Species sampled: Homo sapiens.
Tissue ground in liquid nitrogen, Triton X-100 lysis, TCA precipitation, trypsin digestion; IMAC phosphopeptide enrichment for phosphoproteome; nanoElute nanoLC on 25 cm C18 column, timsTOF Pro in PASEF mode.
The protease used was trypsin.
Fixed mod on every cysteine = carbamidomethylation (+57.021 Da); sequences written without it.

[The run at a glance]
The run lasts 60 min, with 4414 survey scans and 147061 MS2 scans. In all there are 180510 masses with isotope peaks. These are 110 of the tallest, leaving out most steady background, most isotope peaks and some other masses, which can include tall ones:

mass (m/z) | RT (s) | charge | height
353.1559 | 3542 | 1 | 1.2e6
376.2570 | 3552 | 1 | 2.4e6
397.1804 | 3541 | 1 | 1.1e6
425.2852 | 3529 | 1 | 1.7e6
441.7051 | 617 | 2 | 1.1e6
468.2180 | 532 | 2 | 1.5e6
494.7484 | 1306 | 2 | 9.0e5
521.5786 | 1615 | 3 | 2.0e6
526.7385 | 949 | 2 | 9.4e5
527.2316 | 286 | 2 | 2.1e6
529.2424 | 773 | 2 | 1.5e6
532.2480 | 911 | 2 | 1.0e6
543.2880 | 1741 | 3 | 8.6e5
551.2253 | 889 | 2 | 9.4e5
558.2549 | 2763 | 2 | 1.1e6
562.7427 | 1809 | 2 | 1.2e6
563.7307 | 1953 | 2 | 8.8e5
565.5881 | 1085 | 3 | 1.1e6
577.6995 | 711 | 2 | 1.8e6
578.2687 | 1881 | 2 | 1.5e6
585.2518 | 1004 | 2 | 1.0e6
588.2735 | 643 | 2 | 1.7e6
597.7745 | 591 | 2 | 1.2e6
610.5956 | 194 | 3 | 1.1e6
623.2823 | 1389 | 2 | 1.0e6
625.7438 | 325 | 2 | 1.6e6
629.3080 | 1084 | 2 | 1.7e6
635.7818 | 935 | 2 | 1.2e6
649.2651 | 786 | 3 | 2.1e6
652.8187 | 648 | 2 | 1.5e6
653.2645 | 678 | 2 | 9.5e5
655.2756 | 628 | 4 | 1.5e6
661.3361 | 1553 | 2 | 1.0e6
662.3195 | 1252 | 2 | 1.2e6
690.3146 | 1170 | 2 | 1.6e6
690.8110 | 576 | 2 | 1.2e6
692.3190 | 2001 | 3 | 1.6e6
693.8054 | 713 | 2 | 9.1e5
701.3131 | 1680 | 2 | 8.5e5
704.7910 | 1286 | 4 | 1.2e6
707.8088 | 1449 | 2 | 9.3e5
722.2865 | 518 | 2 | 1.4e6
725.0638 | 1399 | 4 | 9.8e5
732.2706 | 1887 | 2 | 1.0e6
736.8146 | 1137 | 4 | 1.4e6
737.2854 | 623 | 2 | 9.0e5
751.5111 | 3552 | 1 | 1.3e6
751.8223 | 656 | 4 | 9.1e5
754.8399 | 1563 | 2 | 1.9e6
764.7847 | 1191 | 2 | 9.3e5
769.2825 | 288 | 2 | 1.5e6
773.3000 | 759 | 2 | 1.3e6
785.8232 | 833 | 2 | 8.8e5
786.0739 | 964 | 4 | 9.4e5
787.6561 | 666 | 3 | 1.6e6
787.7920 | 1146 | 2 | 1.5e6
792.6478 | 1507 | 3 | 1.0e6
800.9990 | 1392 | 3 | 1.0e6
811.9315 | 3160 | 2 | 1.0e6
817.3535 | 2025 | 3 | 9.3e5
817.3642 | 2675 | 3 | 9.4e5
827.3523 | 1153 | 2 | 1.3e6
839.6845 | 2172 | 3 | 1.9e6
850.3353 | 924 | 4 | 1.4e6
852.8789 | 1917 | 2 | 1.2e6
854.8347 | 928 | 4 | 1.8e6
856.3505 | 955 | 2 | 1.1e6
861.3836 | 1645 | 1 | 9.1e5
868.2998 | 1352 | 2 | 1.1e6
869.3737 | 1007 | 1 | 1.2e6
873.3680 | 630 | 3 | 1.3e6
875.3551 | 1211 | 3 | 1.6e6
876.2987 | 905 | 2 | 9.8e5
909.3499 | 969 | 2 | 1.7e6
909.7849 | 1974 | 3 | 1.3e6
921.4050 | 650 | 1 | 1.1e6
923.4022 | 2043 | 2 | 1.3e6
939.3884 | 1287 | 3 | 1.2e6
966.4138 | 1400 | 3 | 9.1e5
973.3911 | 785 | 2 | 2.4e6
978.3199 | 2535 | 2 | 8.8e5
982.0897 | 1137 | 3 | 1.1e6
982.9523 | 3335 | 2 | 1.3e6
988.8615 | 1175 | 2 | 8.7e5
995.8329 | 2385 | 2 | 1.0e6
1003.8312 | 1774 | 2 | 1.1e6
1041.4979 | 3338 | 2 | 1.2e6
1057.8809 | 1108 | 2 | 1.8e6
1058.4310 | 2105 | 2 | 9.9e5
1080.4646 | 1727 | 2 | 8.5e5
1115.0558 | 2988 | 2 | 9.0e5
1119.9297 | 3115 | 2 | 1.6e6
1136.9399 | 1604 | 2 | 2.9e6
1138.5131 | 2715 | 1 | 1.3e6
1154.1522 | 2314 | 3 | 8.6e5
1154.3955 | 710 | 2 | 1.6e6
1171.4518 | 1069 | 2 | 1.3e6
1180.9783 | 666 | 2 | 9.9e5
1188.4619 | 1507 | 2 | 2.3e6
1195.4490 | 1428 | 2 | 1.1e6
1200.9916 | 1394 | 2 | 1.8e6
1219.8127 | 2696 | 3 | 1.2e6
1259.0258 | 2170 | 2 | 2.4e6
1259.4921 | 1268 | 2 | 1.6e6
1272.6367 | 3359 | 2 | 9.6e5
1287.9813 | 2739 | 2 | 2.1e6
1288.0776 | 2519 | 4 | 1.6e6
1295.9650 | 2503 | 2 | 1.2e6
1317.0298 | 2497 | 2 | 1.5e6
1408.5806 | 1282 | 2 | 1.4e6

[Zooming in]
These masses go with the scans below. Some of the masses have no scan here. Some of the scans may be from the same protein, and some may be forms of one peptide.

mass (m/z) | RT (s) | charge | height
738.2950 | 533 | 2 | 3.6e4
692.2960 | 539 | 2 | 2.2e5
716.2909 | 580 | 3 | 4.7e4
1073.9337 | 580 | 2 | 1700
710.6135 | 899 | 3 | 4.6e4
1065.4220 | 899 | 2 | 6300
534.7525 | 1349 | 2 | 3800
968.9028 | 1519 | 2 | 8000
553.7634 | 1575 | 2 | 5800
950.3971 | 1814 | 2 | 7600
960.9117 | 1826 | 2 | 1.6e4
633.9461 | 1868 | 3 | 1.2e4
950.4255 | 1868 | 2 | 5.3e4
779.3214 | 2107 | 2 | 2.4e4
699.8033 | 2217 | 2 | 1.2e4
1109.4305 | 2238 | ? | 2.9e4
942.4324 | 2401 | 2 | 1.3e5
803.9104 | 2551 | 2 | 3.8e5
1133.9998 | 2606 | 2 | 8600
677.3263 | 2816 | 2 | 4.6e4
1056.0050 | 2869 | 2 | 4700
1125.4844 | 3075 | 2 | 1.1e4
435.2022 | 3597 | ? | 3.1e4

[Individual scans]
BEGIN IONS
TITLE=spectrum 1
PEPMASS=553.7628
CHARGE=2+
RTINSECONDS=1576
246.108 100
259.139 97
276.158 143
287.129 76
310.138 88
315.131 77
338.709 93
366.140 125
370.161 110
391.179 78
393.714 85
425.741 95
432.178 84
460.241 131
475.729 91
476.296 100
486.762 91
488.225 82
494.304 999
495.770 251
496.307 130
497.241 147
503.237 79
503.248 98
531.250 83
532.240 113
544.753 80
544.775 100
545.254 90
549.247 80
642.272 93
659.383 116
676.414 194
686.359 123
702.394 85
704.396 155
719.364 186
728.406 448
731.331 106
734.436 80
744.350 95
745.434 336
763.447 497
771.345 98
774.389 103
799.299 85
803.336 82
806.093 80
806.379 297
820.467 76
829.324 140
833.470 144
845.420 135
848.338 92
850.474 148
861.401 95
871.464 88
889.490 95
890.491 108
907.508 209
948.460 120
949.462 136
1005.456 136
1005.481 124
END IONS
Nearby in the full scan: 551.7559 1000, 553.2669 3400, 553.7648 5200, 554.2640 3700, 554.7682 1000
Peaks accounted for:
y4: 494.30
y6: 774.39
y8: 948.46
y9: 1005.48
y9^2: 503.24
b3: 246.11
y4-18: 476.30
y6-98: 676.41
y6-98^2: 338.71
y7-98: 763.45
y8-98: 850.47
y8-98^2: 425.74
y9-98: 907.51
b4-18: 315.13
b8-18: 829.32
prec-18^2: 544.75
prec-17^2: 545.25
y8 iso1: 949.46
Leading candidate: TGSSS(+79.97)LPHLK [very high]

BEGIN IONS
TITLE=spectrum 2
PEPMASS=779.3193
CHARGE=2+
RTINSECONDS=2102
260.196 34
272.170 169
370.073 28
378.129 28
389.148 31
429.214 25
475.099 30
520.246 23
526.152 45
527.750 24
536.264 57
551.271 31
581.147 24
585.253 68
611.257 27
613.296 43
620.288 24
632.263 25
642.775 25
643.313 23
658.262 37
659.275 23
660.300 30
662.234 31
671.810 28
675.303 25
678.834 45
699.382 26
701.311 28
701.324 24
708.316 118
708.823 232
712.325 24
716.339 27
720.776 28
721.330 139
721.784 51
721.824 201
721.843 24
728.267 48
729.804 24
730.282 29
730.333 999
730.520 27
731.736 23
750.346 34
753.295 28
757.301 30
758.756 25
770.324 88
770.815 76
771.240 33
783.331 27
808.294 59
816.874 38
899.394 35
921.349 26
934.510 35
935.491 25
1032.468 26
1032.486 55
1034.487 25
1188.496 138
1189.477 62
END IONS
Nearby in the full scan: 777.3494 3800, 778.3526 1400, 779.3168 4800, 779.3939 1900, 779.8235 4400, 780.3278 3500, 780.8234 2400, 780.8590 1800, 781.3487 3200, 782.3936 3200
Peaks accounted for: none
Leading candidate: no peptide assigned

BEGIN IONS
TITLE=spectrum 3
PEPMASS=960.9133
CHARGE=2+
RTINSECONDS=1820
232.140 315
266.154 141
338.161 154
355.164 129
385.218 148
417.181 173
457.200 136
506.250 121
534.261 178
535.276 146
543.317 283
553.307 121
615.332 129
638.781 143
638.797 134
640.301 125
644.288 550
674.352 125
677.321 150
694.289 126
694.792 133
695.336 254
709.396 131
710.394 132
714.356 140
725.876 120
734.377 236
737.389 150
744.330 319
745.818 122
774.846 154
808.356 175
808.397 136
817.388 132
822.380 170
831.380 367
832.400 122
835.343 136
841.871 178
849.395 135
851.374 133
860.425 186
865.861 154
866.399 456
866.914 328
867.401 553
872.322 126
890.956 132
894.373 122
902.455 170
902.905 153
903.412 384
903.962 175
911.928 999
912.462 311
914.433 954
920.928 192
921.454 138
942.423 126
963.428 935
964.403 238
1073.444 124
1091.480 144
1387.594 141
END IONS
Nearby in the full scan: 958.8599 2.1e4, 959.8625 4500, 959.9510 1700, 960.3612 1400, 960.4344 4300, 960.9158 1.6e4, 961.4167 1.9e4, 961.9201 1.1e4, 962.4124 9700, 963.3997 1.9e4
Peaks accounted for:
y3: 385.22
y7: 849.40
y8: 963.43
y9: 1091.48
b5: 534.26
y7-18: 831.38
b4-18: 417.18
b12-17^2: 694.29
b12-17^2 iso1: 694.79
Leading candidate: GFTEVKS(+79.97)QNGEFMTHK as its M+1 isotope [very low]; GFTEVKS(+79.97)QN(+0.98)GEFMTHK [very low]; GFTEVKS(+79.97)Q(+0.98)NGEFMTHK [very low]
Either deamidation, or the instrument picked a heavier isotope.

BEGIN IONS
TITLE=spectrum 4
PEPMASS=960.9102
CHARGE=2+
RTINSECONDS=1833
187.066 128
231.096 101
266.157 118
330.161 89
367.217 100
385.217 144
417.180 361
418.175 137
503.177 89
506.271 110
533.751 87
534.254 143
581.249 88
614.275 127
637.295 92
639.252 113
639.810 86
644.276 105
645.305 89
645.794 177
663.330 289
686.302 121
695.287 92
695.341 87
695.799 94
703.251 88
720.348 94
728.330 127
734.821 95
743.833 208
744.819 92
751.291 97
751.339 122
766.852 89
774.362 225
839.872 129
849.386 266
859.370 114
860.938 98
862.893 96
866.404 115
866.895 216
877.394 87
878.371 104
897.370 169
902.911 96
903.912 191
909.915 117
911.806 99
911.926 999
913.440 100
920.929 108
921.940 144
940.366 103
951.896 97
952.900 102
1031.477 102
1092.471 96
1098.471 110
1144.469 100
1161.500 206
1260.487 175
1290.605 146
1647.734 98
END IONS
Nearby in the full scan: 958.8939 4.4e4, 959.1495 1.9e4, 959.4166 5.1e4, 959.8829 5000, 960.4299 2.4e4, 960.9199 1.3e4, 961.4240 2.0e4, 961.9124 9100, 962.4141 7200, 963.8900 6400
Peaks accounted for:
y3: 385.22
y5: 663.33
y7: 849.39
y9: 1092.47
b5: 534.25
y5-18: 645.31
y6-18: 774.36
y10-98: 1161.50
y10-98^2: 581.25
y12-18^2: 734.82
b4-18: 417.18
b8-17: 940.37
b10-98: 1031.48
prec-98^2: 911.93
prec-18^2: 951.90
Leading candidate: GFTEVKS(+79.97)QN(+0.98)GEFMTHK [low]

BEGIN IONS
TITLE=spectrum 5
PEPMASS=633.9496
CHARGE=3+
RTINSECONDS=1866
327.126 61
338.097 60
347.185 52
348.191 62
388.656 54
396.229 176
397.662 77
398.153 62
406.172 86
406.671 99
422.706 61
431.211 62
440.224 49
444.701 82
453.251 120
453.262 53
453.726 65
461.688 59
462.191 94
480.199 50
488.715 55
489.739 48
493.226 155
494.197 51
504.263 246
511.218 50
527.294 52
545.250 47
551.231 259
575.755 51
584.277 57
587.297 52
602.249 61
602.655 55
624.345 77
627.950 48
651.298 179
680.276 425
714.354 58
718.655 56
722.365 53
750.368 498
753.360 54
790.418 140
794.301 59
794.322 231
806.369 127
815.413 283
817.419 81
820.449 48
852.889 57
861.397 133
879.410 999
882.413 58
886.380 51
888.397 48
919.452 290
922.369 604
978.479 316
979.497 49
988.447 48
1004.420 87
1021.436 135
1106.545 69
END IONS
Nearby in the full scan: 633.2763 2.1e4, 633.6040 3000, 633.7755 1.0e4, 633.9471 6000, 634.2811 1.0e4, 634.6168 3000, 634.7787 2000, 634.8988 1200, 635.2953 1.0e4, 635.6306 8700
Peaks accounted for:
y4: 504.26
y5: 651.30
y6: 750.37
y7: 879.41
y8: 978.48
y8^2: 489.74
y9: 1106.55
b5: 551.23
b6: 680.28
b7: 794.32
b7^2: 397.66
b8: 922.37
b8^2: 461.69
b9: 1021.44
b9^2: 511.22
b10^2: 575.76
y5-64: 587.30
y7-64: 815.41
y7-18: 861.40
y7-18^2: 431.21
y9-17^2: 545.25
b4-98: 396.23
b5-98: 453.26
b7-18^2: 388.66
b9-17: 1004.42
prec-18^3: 627.95
Leading candidate: RGS(+79.97)IGENQVEVM(+15.99)VEEK [very high]

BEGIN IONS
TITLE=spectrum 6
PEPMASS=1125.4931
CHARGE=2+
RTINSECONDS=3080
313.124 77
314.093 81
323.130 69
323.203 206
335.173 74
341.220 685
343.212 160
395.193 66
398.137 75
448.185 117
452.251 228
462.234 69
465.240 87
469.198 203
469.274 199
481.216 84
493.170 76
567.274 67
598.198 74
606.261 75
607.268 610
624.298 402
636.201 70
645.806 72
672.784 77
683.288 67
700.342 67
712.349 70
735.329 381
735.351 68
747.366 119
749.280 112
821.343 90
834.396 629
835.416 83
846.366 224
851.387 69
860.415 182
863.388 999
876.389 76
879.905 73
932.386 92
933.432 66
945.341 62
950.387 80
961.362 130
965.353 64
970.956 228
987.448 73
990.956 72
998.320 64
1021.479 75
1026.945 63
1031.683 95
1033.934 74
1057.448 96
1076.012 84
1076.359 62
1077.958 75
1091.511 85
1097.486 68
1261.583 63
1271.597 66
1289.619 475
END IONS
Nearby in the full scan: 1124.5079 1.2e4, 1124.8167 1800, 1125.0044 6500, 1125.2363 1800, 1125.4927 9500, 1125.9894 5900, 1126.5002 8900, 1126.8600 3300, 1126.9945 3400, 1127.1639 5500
Peaks accounted for:
y3: 341.22
y4: 469.27
y6: 747.37
y7: 834.40
y9: 1091.51
y11: 1289.62
b4: 493.17
b8: 961.36
y4-17: 452.25
y5-17: 567.27
y11-18: 1271.60
y12-18^2: 700.34
b4-98: 395.19
b6-98: 607.27
b7-98: 735.33
b8-98: 863.39
Leading candidate: (-17.03)-QTLS(+79.97)PDQQPTAWSYDQPPK [high]; (-17.03)-QT(+79.97)LSPDQQPTAWSYDQPPK [very low]
The peaks do not settle the modification site.

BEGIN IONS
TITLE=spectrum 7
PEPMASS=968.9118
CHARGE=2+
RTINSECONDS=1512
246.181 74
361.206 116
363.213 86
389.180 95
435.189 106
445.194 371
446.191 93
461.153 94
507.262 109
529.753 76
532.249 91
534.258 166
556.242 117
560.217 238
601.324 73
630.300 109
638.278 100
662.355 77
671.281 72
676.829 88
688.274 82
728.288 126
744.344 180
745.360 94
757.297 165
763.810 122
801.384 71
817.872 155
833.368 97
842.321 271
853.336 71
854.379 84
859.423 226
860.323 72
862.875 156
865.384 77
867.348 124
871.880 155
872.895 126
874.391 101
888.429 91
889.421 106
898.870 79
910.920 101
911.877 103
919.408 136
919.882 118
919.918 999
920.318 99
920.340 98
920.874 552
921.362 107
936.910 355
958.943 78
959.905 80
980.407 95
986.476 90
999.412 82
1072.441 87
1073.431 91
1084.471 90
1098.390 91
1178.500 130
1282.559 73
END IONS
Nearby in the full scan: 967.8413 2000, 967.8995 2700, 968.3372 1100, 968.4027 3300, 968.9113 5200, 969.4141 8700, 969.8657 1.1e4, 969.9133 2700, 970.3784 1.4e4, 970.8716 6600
Peaks accounted for:
y4: 532.25
y7: 865.38
y8: 980.41
b4: 435.19
b5: 534.26
b6: 662.36
b9: 1072.44
y14-98^2: 817.87
b8-98: 859.42
prec-98^2: 919.92
prec-64^2: 936.91
prec-18^2: 959.91
Leading candidate: GFTEVKS(+79.97)QN(+0.98)GEFM(+15.99)THK [low]

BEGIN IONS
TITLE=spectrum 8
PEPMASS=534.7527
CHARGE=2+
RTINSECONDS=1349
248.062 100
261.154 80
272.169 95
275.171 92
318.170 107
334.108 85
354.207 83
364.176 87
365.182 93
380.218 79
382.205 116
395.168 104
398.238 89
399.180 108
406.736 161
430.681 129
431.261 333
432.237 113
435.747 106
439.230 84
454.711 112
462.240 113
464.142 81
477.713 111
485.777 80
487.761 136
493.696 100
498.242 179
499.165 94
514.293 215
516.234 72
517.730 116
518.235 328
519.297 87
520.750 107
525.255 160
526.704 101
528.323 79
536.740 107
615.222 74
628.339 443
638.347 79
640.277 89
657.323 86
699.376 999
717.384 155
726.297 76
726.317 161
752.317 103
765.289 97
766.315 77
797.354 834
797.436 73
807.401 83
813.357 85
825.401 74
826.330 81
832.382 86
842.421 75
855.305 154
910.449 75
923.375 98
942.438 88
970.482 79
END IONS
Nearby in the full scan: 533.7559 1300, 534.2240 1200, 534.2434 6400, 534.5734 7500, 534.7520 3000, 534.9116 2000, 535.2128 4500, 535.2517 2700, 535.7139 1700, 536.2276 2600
Peaks accounted for:
y2: 261.15
y4: 431.26
y6: 726.32
y7: 797.35
y7^2: 399.18
y5-98: 514.29
y6-98: 628.34
y7-98: 699.38
y8-98^2: 406.74
b5-18: 439.23
Leading candidate: TGIANT(+79.97)LGNK [very high]

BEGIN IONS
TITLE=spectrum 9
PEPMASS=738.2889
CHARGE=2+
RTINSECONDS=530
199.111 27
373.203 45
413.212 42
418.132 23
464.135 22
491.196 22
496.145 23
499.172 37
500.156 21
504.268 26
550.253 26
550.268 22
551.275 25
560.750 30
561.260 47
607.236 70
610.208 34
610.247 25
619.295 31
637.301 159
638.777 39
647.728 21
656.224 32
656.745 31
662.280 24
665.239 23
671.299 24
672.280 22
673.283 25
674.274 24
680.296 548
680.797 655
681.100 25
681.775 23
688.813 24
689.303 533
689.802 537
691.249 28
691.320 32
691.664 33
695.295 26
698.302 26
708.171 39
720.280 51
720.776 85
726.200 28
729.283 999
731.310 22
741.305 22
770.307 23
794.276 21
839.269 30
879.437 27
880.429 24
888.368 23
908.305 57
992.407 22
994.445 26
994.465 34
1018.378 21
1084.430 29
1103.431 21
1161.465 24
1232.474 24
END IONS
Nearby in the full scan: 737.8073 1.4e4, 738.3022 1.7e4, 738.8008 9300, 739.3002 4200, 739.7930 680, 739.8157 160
Peaks accounted for:
y3: 413.21
y4: 550.27
y5: 637.30
y7: 879.44
y8: 994.47
y9: 1161.47
b6: 726.20
b7: 839.27
b11^2: 665.24
y5-18: 619.30
y10-98^2: 560.75
b5-98: 499.17
b7-98: 741.31
b8-18: 908.31
b11-18^2: 656.22
prec-98^2: 689.30
prec-18^2: 729.28
int SHHE: 491.20
prec-98^2 iso1: 689.80
Leading candidate: EQGS(+79.97)DEISHHEK [very high]

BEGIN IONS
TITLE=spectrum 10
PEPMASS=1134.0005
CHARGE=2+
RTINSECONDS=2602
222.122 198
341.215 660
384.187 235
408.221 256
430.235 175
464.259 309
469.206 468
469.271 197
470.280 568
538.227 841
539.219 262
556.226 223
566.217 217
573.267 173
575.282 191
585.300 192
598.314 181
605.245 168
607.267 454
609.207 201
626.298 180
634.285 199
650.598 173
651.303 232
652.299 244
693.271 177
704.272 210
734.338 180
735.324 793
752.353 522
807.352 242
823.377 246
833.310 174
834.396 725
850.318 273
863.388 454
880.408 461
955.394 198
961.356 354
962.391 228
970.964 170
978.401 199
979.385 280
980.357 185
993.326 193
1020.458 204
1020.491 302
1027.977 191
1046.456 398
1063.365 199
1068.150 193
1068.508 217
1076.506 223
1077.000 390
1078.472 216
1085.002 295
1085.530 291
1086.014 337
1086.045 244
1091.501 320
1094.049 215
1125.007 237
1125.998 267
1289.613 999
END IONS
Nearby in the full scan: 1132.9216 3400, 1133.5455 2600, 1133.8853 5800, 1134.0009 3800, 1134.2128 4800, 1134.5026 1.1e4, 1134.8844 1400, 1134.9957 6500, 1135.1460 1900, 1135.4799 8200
Relative to scan 6, the neutral mass is about 17.01 Da heavier. Shared peaks include scan 6's y3, y4, y7, y9 and y11.
Peaks accounted for:
y3: 341.22
y4: 469.27
y7: 834.40
y8: 1020.49
y9: 1091.50
y11: 1289.61
b7: 850.32
b8: 978.40
b6-18: 704.27
b7-98: 752.35
b7-17: 833.31
b8-98: 880.41
b8-17: 961.36
prec-98^2: 1085.00
prec-18^2: 1125.01
Leading candidate: QTLS(+79.97)PDQQPTAWSYDQPPK [high]

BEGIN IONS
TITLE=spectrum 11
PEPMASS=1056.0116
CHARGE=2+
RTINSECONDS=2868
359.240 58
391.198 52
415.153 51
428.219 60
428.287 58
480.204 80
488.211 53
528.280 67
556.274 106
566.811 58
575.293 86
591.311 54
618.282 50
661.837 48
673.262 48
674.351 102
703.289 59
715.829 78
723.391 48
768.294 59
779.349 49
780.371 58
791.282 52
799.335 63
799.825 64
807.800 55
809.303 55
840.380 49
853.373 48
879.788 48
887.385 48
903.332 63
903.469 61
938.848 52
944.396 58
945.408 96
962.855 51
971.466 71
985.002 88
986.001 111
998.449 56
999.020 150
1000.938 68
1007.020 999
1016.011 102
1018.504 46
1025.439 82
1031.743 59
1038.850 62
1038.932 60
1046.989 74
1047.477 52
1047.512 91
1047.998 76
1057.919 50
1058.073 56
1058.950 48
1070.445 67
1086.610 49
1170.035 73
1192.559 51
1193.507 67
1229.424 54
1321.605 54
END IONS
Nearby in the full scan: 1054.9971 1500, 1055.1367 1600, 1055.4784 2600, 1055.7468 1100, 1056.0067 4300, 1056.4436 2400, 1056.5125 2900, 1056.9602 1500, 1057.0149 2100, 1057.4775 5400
Peaks accounted for:
y5: 575.29
y6: 674.35
y10: 1086.61
b8: 1025.44
b4-98: 428.22
b5-98: 556.27
prec-98^2: 1007.02
prec-18^2: 1046.99
prec-17^2: 1047.51
Leading candidate: TRTS(+79.97)QEELLAEVVQGQSR [low]; T(+79.97)RTSQEELLAEVVQGQSR [very low]; TRT(+79.97)SQEELLAEVVQGQSR [very low]
The peaks do not settle the modification site.

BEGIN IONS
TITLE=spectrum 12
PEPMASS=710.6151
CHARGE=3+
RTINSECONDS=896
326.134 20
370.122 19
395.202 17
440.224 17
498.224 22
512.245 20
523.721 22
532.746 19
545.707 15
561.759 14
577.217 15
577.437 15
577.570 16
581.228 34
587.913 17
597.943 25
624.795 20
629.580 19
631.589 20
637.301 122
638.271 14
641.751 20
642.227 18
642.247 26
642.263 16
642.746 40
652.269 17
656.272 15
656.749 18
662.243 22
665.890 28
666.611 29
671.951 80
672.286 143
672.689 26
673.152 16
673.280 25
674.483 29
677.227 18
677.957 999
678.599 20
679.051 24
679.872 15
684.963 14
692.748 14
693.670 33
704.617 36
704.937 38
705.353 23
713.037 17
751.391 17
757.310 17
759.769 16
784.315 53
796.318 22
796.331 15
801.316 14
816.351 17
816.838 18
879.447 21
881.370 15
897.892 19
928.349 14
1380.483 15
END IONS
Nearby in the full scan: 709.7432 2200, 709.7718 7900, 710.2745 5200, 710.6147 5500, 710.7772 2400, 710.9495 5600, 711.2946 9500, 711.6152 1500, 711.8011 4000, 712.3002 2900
Relative to scan 9, this peptide measures about 654.26 Da heavier. Shared peaks include that scan's y5 and y7. Moved by the same mass: that scan's b6 to 1380.48 (b11 here).
Peaks accounted for:
y5: 637.30
y7: 879.45
y7^2: 440.22
y9^2: 581.23
y13^2: 816.35
b3: 370.12
b6: 784.32
b11: 1380.48
y3-18: 395.20
y11-98^2: 624.80
b10-98^2: 577.22
b11-98^2: 641.75
prec-98^3: 677.96
prec-18^3: 704.62
prec-17^3: 704.94
b11-98^2 iso1: 642.25
b11-98^2 iso2: 642.75
Leading candidate: (-17.03)-QEEEREQGS(+79.97)DEISHHEK [high]

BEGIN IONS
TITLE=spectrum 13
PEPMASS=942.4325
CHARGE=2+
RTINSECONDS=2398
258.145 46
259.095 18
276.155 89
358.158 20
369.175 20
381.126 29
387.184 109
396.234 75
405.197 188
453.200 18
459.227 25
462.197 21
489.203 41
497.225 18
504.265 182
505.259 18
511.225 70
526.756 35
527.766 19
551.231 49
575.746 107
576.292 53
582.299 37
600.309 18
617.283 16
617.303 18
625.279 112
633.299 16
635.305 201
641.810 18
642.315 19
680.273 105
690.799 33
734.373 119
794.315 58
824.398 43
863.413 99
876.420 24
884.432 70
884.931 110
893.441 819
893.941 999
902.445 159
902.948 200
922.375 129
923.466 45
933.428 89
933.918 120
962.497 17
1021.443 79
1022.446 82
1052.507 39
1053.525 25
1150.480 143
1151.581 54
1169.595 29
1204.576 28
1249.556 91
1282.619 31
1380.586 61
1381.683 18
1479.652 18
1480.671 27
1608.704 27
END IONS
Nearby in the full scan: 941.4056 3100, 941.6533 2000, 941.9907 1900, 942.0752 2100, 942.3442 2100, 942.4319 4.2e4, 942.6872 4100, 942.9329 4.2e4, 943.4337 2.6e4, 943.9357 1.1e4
Against scan 5, the neutral mass is about 15.98 Da lighter. Shared peaks include scan 5's b5, b6, b7, b8, b9, b9^2, b10^2 and y4. Shifted by that mass: that scan's y7 to 863.41.
Peaks accounted for:
y2: 276.16
y3: 405.20
y4: 504.27
y5: 635.31
y6: 734.37
y7: 863.41
y10: 1204.58
b3: 381.13
b5: 551.23
b6: 680.27
b7: 794.32
b8: 922.38
b9: 1021.44
b9^2: 511.23
b10: 1150.48
b10^2: 575.75
b11: 1249.56
b11^2: 625.28
b12: 1380.59
b12^2: 690.80
b13: 1479.65
b14: 1608.70
y2-18: 258.15
y3-18: 387.18
b4-98: 396.23
b6-98: 582.30
b8-98: 824.40
b9-98: 923.47
b10-98: 1052.51
b10-98^2: 526.76
b11-98: 1151.58
b11-98^2: 576.29
b12-98: 1282.62
b12-98^2: 641.81
b13-98: 1381.68
prec-98^2: 893.44
prec-18^2: 933.43
prec-17^2: 933.92
int VEE: 358.16
int VEVM: 459.23
int MVEE: 489.20
b12-98^2 iso1: 642.32
prec-98^2 iso1: 893.94
b9 iso1: 1022.45
Leading candidate: RGS(+79.97)IGENQVEVMVEEK [very high]

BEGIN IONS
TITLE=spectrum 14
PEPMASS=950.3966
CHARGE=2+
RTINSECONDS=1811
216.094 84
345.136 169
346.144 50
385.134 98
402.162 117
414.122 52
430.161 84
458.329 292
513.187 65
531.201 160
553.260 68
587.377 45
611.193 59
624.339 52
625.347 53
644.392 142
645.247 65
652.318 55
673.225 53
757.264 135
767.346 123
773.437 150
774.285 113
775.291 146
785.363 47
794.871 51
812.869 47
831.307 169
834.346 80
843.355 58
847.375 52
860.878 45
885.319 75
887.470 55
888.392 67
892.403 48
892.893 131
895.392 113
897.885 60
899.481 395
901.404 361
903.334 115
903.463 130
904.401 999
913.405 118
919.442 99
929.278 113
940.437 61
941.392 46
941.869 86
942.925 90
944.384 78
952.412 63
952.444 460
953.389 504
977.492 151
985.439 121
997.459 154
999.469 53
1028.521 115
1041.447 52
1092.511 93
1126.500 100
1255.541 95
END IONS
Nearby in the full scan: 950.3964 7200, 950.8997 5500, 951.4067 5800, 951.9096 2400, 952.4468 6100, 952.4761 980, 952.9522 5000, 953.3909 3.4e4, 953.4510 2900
Peaks accounted for:
y4: 458.33
y5: 587.38
y6: 644.39
y7: 773.44
y8: 940.44
y9: 997.46
y10: 1126.50
y11: 1255.54
b2: 216.09
b3: 345.14
b4: 402.16
b5: 531.20
b6: 645.25
b7: 774.29
b8: 903.33
y9-98: 899.48
y10-98: 1028.52
y15-17^2: 834.35
y16-18^2: 897.89
b4-17: 385.13
b5-18: 513.19
b7-17: 757.26
b8-18: 885.32
prec-98^2: 901.40
prec-18^2: 941.39
prec-17^2: 941.87
Leading candidate: SQEGENEEGS(+79.97)EGELVVK [very high]

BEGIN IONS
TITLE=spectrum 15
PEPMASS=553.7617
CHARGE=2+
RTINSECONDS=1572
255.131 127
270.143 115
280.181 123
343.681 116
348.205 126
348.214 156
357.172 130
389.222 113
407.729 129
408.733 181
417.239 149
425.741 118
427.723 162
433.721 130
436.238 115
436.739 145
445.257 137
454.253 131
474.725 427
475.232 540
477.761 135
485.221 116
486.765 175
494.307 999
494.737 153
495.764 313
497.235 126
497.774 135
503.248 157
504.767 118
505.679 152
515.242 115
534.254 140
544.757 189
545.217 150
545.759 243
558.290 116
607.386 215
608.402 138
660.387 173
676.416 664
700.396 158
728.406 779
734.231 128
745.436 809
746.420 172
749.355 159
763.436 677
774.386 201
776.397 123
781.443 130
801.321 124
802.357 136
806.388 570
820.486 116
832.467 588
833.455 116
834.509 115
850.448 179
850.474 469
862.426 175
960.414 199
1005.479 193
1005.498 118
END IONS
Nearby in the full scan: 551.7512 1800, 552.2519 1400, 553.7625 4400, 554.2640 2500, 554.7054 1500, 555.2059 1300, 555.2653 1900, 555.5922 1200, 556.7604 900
Same precursor as scan 1 and at about the same time. The peaks in common include that scan's y4, y6, y9 and y9^2.
Peaks accounted for:
y4: 494.31
y5: 607.39
y6: 774.39
y8^2: 474.73
y9: 1005.48
y9^2: 503.25
b9: 960.41
y6-98: 676.42
y7-98: 763.44
y8-98: 850.47
y8-98^2: 425.74
y9-98^2: 454.25
y9-17^2: 494.74
b6-98: 515.24
b8-98: 749.36
b9-98: 862.43
prec-98^2: 504.77
prec-18^2: 544.76
Leading candidate: TGSSS(+79.97)LPHLK [high]

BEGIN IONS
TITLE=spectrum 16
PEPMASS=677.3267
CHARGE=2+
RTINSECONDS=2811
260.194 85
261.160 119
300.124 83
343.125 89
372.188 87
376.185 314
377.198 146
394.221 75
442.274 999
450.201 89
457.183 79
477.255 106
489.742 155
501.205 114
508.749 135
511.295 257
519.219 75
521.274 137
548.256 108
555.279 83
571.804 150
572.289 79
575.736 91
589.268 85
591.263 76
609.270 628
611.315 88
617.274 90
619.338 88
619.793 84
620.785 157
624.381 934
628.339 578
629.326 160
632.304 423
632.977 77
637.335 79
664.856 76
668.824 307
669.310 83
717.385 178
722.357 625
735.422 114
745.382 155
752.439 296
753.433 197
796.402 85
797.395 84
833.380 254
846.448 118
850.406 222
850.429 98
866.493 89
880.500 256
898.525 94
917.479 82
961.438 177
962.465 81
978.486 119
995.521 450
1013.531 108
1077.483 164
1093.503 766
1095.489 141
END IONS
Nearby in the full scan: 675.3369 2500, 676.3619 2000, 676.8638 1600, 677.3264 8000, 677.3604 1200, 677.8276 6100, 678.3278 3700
Peaks accounted for:
y4: 442.27
y5: 609.27
y6: 722.36
y7: 850.43
y8: 978.49
y8^2: 489.74
y9: 1093.50
y10^2: 620.79
b2: 261.16
b3: 376.19
b5: 632.30
b6: 745.38
y5-98: 511.30
y5-18: 591.26
y6-98: 624.38
y7-98: 752.44
y7-17: 833.38
y8-98: 880.50
y8-17: 961.44
y9-98: 995.52
y10-98^2: 571.80
prec-98^2: 628.34
prec-17^2: 668.82
int FDQQ: 519.22
Leading candidate: LFDQQLS(+79.97)PGLR [very high]

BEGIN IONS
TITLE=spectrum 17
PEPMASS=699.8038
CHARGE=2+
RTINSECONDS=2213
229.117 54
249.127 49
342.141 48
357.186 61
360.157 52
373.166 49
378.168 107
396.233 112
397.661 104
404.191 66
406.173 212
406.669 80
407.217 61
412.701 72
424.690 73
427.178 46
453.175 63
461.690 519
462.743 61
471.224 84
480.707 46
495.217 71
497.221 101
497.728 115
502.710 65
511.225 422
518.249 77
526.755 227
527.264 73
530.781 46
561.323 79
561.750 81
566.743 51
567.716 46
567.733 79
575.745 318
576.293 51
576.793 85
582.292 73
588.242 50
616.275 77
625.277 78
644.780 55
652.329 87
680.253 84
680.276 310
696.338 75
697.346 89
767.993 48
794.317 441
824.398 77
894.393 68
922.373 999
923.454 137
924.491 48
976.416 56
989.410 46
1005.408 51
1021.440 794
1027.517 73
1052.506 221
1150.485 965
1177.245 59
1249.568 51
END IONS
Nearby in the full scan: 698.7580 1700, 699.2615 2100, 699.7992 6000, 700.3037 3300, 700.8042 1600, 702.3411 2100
Relative to scan 13, the neutral mass is about 485.26 Da lighter. Shared peaks include scan 13's b6, b7, b8, b9, b9^2, b10, b10^2 and b11^2.
Peaks accounted for:
y2: 249.13
y3: 378.17
b6: 680.28
b7: 794.32
b7^2: 397.66
b8: 922.37
b8^2: 461.69
b9: 1021.44
b9^2: 511.23
b10: 1150.49
b10^2: 575.75
b11^2: 625.28
y3-18: 360.16
b4-98: 396.23
b6-98: 582.29
b7-98: 696.34
b8-98: 824.40
b8-98^2: 412.70
b8-17^2: 453.18
b9-17^2: 502.71
b10-98: 1052.51
b10-98^2: 526.76
b10-18^2: 566.74
b11-98^2: 576.29
b11-18^2: 616.28
int VE: 229.12
Leading candidate: RGS(+79.97)IGENQVEVM [very high]

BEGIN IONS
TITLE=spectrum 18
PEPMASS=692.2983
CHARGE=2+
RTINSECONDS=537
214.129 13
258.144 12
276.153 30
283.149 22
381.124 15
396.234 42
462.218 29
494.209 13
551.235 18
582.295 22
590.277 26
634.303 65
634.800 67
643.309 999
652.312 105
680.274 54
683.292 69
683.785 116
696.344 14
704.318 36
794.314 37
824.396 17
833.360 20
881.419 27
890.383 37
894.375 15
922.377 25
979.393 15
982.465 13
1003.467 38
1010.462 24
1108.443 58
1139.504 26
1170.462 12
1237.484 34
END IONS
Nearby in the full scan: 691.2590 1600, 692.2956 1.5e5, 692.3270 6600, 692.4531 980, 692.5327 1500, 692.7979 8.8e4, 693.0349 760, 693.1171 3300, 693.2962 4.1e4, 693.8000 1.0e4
Peaks accounted for:
y2: 276.15
y4: 462.22
y5: 590.28
y6: 704.32
y7: 833.36
y8: 890.38
y9: 1003.47
y10: 1170.46
b2: 214.13
b3: 381.12
b4: 494.21
b5: 551.24
b6: 680.27
b7: 794.31
b8: 922.38
b9: 979.39
b10: 1108.44
b11: 1237.48
y2-18: 258.14
b3-98: 283.15
b4-98: 396.23
b6-98: 582.30
b7-98: 696.34
b8-98: 824.40
b9-98: 881.42
b10-98: 1010.46
b11-98: 1139.50
a8: 894.38
prec-98^2: 643.31
prec-18^2: 683.29
prec-17^2: 683.79
Leading candidate: RGS(+79.97)IGENQGEEK [very high]

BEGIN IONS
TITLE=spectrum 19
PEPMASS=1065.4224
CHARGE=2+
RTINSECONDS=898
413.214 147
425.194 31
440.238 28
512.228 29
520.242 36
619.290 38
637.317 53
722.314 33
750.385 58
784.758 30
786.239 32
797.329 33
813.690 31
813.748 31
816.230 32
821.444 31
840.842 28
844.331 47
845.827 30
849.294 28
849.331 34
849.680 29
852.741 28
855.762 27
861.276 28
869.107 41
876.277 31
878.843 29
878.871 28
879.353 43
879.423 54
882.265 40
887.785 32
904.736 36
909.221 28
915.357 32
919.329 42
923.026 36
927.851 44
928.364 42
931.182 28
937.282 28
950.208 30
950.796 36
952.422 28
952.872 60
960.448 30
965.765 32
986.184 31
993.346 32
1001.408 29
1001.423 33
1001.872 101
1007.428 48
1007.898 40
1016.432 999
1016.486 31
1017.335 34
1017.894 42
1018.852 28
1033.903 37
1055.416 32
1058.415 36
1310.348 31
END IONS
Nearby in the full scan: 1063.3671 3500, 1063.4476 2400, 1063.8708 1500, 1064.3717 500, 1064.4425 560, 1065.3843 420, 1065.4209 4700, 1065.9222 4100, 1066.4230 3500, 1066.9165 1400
Peaks accounted for:
y3: 413.21
y5: 637.32
y6: 750.39
y7: 879.42
b15^2: 927.85
y5-18: 619.29
y16-17^2: 1001.41
b15-98^2: 878.87
b15-17^2: 919.33
prec-98^2: 1016.43
Leading candidate: (-17.03)-QEEEREQGS(+79.97)DEISHHEK [high]

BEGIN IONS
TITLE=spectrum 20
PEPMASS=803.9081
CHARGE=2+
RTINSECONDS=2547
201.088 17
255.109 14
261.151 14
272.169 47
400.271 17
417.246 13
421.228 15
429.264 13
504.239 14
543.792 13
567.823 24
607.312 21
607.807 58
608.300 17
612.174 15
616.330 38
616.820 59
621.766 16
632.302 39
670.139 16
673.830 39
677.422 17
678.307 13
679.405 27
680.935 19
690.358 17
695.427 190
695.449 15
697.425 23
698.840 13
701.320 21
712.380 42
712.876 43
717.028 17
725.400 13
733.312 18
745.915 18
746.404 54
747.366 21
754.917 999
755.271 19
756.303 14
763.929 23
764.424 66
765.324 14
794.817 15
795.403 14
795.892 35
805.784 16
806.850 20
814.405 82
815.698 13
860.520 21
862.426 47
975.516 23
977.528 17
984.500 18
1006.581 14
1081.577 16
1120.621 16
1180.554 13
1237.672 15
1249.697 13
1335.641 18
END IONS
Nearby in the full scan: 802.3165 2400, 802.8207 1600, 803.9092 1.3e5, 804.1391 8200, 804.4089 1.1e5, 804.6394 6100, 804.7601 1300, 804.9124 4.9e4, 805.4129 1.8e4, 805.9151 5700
Against scan 16, the neutral mass is about 253.16 Da heavier. Recurring here: that scan's b5. Moved by the same mass, divided by the ion's charge: scan 16's y4 to 695.43 (y6 here), y5 to 862.43 (y7 here), y6 to 975.52 (y8 here), y10^2 to 747.37 (y12^2 here).
Peaks accounted for:
y2: 272.17
y6: 695.43
y7: 862.43
y8: 975.52
y11^2: 673.83
y12^2: 747.37
b4: 504.24
b5: 632.30
b11: 1335.64
y10-18^2: 607.31
y10-17^2: 607.81
b7-98: 814.41
b10-98: 1081.58
b11-98: 1237.67
prec-98^2: 754.92
prec-17^2: 795.40
Leading candidate: LFDQQLS(+79.97)PGLRPR [very high]

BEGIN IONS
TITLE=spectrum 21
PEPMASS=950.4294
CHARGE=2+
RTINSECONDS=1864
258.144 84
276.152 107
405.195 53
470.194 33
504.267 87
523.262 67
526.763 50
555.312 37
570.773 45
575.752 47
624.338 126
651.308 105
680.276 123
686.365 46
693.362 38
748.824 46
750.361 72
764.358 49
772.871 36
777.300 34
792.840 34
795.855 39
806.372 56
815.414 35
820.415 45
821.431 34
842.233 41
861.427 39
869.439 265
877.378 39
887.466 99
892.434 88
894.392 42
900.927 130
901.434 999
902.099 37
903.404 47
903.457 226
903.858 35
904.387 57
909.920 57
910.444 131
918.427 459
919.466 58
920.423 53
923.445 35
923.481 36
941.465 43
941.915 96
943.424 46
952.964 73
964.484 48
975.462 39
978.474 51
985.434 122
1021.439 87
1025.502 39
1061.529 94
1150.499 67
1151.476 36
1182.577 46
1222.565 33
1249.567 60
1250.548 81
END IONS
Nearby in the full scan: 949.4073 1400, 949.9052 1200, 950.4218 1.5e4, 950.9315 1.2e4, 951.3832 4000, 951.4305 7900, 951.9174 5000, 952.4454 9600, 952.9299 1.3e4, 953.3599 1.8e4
Same neutral mass as scan 5, at another charge and at about the same time. Recurring here: scan 5's b6, b9, b10^2, y4, y5, y6 and y8.
Peaks accounted for:
y2: 276.15
y3: 405.20
y4: 504.27
y5: 651.31
y6: 750.36
y8: 978.47
b6: 680.28
b9: 1021.44
b10: 1150.50
b10^2: 575.75
b11: 1249.57
b15^2: 877.38
y2-18: 258.14
y7-64: 815.41
b7-17: 777.30
b9-98: 923.48
b10-98^2: 526.76
prec-98^2: 901.43
prec-64^2: 918.43
prec-17^2: 941.92
Leading candidate: RGS(+79.97)IGENQVEVM(+15.99)VEEK [very high]

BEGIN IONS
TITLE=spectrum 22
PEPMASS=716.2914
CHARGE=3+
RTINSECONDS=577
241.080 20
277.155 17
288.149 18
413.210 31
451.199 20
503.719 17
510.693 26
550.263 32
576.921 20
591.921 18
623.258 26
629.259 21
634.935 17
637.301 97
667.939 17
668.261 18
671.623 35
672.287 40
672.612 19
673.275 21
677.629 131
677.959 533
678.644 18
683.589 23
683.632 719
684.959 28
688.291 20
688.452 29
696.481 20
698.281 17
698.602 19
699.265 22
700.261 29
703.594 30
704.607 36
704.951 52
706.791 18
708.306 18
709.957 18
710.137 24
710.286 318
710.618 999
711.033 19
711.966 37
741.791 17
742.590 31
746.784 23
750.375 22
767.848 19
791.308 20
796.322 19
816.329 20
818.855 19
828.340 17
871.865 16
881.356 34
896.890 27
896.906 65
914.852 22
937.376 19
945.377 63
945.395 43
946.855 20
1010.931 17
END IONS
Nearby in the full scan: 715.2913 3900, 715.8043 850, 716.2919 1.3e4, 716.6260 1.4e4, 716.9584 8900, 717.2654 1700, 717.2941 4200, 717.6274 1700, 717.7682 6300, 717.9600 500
Compared with scan 19, this peptide measures about 17.02 Da heavier. Recurring here: that scan's y3, y5 and y6.
Peaks accounted for:
y3: 413.21
y4: 550.26
y5: 637.30
y6: 750.38
y13^2: 816.33
y15^2: 945.40
b5: 672.29
y14-18^2: 871.87
b2-17: 241.08
b12-98^2: 706.79
b12-18^2: 746.78
b14-98^2: 818.86
prec-98^3: 683.63
prec-18^3: 710.29
prec-17^3: 710.62
Leading candidate: QEEEREQGS(+79.97)DEISHHEK [high]

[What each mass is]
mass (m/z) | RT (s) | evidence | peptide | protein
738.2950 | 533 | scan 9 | EQGS(+79.97)DEISHHEK | CALD1
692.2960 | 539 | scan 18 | RGS(+79.97)IGENQGEEK | a variant or close relative of CALD1
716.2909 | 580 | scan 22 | QEEEREQGS(+79.97)DEISHHEK | CALD1
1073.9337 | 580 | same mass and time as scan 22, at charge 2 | QEEEREQGS(+79.97)DEISHHEK | CALD1
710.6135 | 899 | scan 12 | (-17.03)-QEEEREQGS(+79.97)DEISHHEK | CALD1
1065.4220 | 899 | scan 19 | (-17.03)-QEEEREQGS(+79.97)DEISHHEK | CALD1
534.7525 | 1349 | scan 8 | TGIANT(+79.97)LGNK | INPP5D (or a close relative)
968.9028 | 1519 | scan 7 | GFTEVKS(+79.97)QN(+0.98)GEFM(+15.99)THK (uncertain) | CALD1, if the peptide is right
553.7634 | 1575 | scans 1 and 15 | TGSSS(+79.97)LPHLK | INPP5D
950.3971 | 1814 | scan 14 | SQEGENEEGS(+79.97)EGELVVK | INPP5D
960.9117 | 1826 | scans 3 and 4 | GFTEVKS(+79.97)QN(+0.98)GEFMTHK (uncertain) | CALD1, if the peptide is right
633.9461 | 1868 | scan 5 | RGS(+79.97)IGENQVEVM(+15.99)VEEK | CALD1
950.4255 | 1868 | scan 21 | RGS(+79.97)IGENQVEVM(+15.99)VEEK | CALD1
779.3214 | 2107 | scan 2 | unlabelled | -
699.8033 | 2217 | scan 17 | RGS(+79.97)IGENQVEVM | CALD1
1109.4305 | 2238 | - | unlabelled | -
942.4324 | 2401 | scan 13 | RGS(+79.97)IGENQVEVMVEEK | CALD1
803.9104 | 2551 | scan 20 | LFDQQLS(+79.97)PGLRPR | INPP5D
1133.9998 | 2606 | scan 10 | QTLS(+79.97)PDQQPTAWSYDQPPK | INPP5D
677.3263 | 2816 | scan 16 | LFDQQLS(+79.97)PGLR | INPP5D
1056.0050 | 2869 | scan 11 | TRTS(+79.97)QEELLAEVVQGQSR (site uncertain) | ZC3H14
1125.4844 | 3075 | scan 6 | (-17.03)-QTLS(+79.97)PDQQPTAWSYDQPPK (site uncertain) | INPP5D
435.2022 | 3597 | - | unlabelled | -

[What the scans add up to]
- Scans 1, 6, 8, 10, 14, 15, 16 and 20: 6 peptides of Phosphatidylinositol 3,4,5-trisphosphate 5-phosphatase 1 (INPP5D, Q92835). These scans cover residues 201-210, 237-249, 512-521, 763-779 and 931-949 of its 1189 residues. 1 of the peptides could also come from a close relative.
- Scans 5, 9, 12, 13, 17, 18, 19, 21 and 22: 5 peptides of Caldesmon (CALD1, Q05682) or of its close relatives. Scans 3, 4 and 7 may belong here too.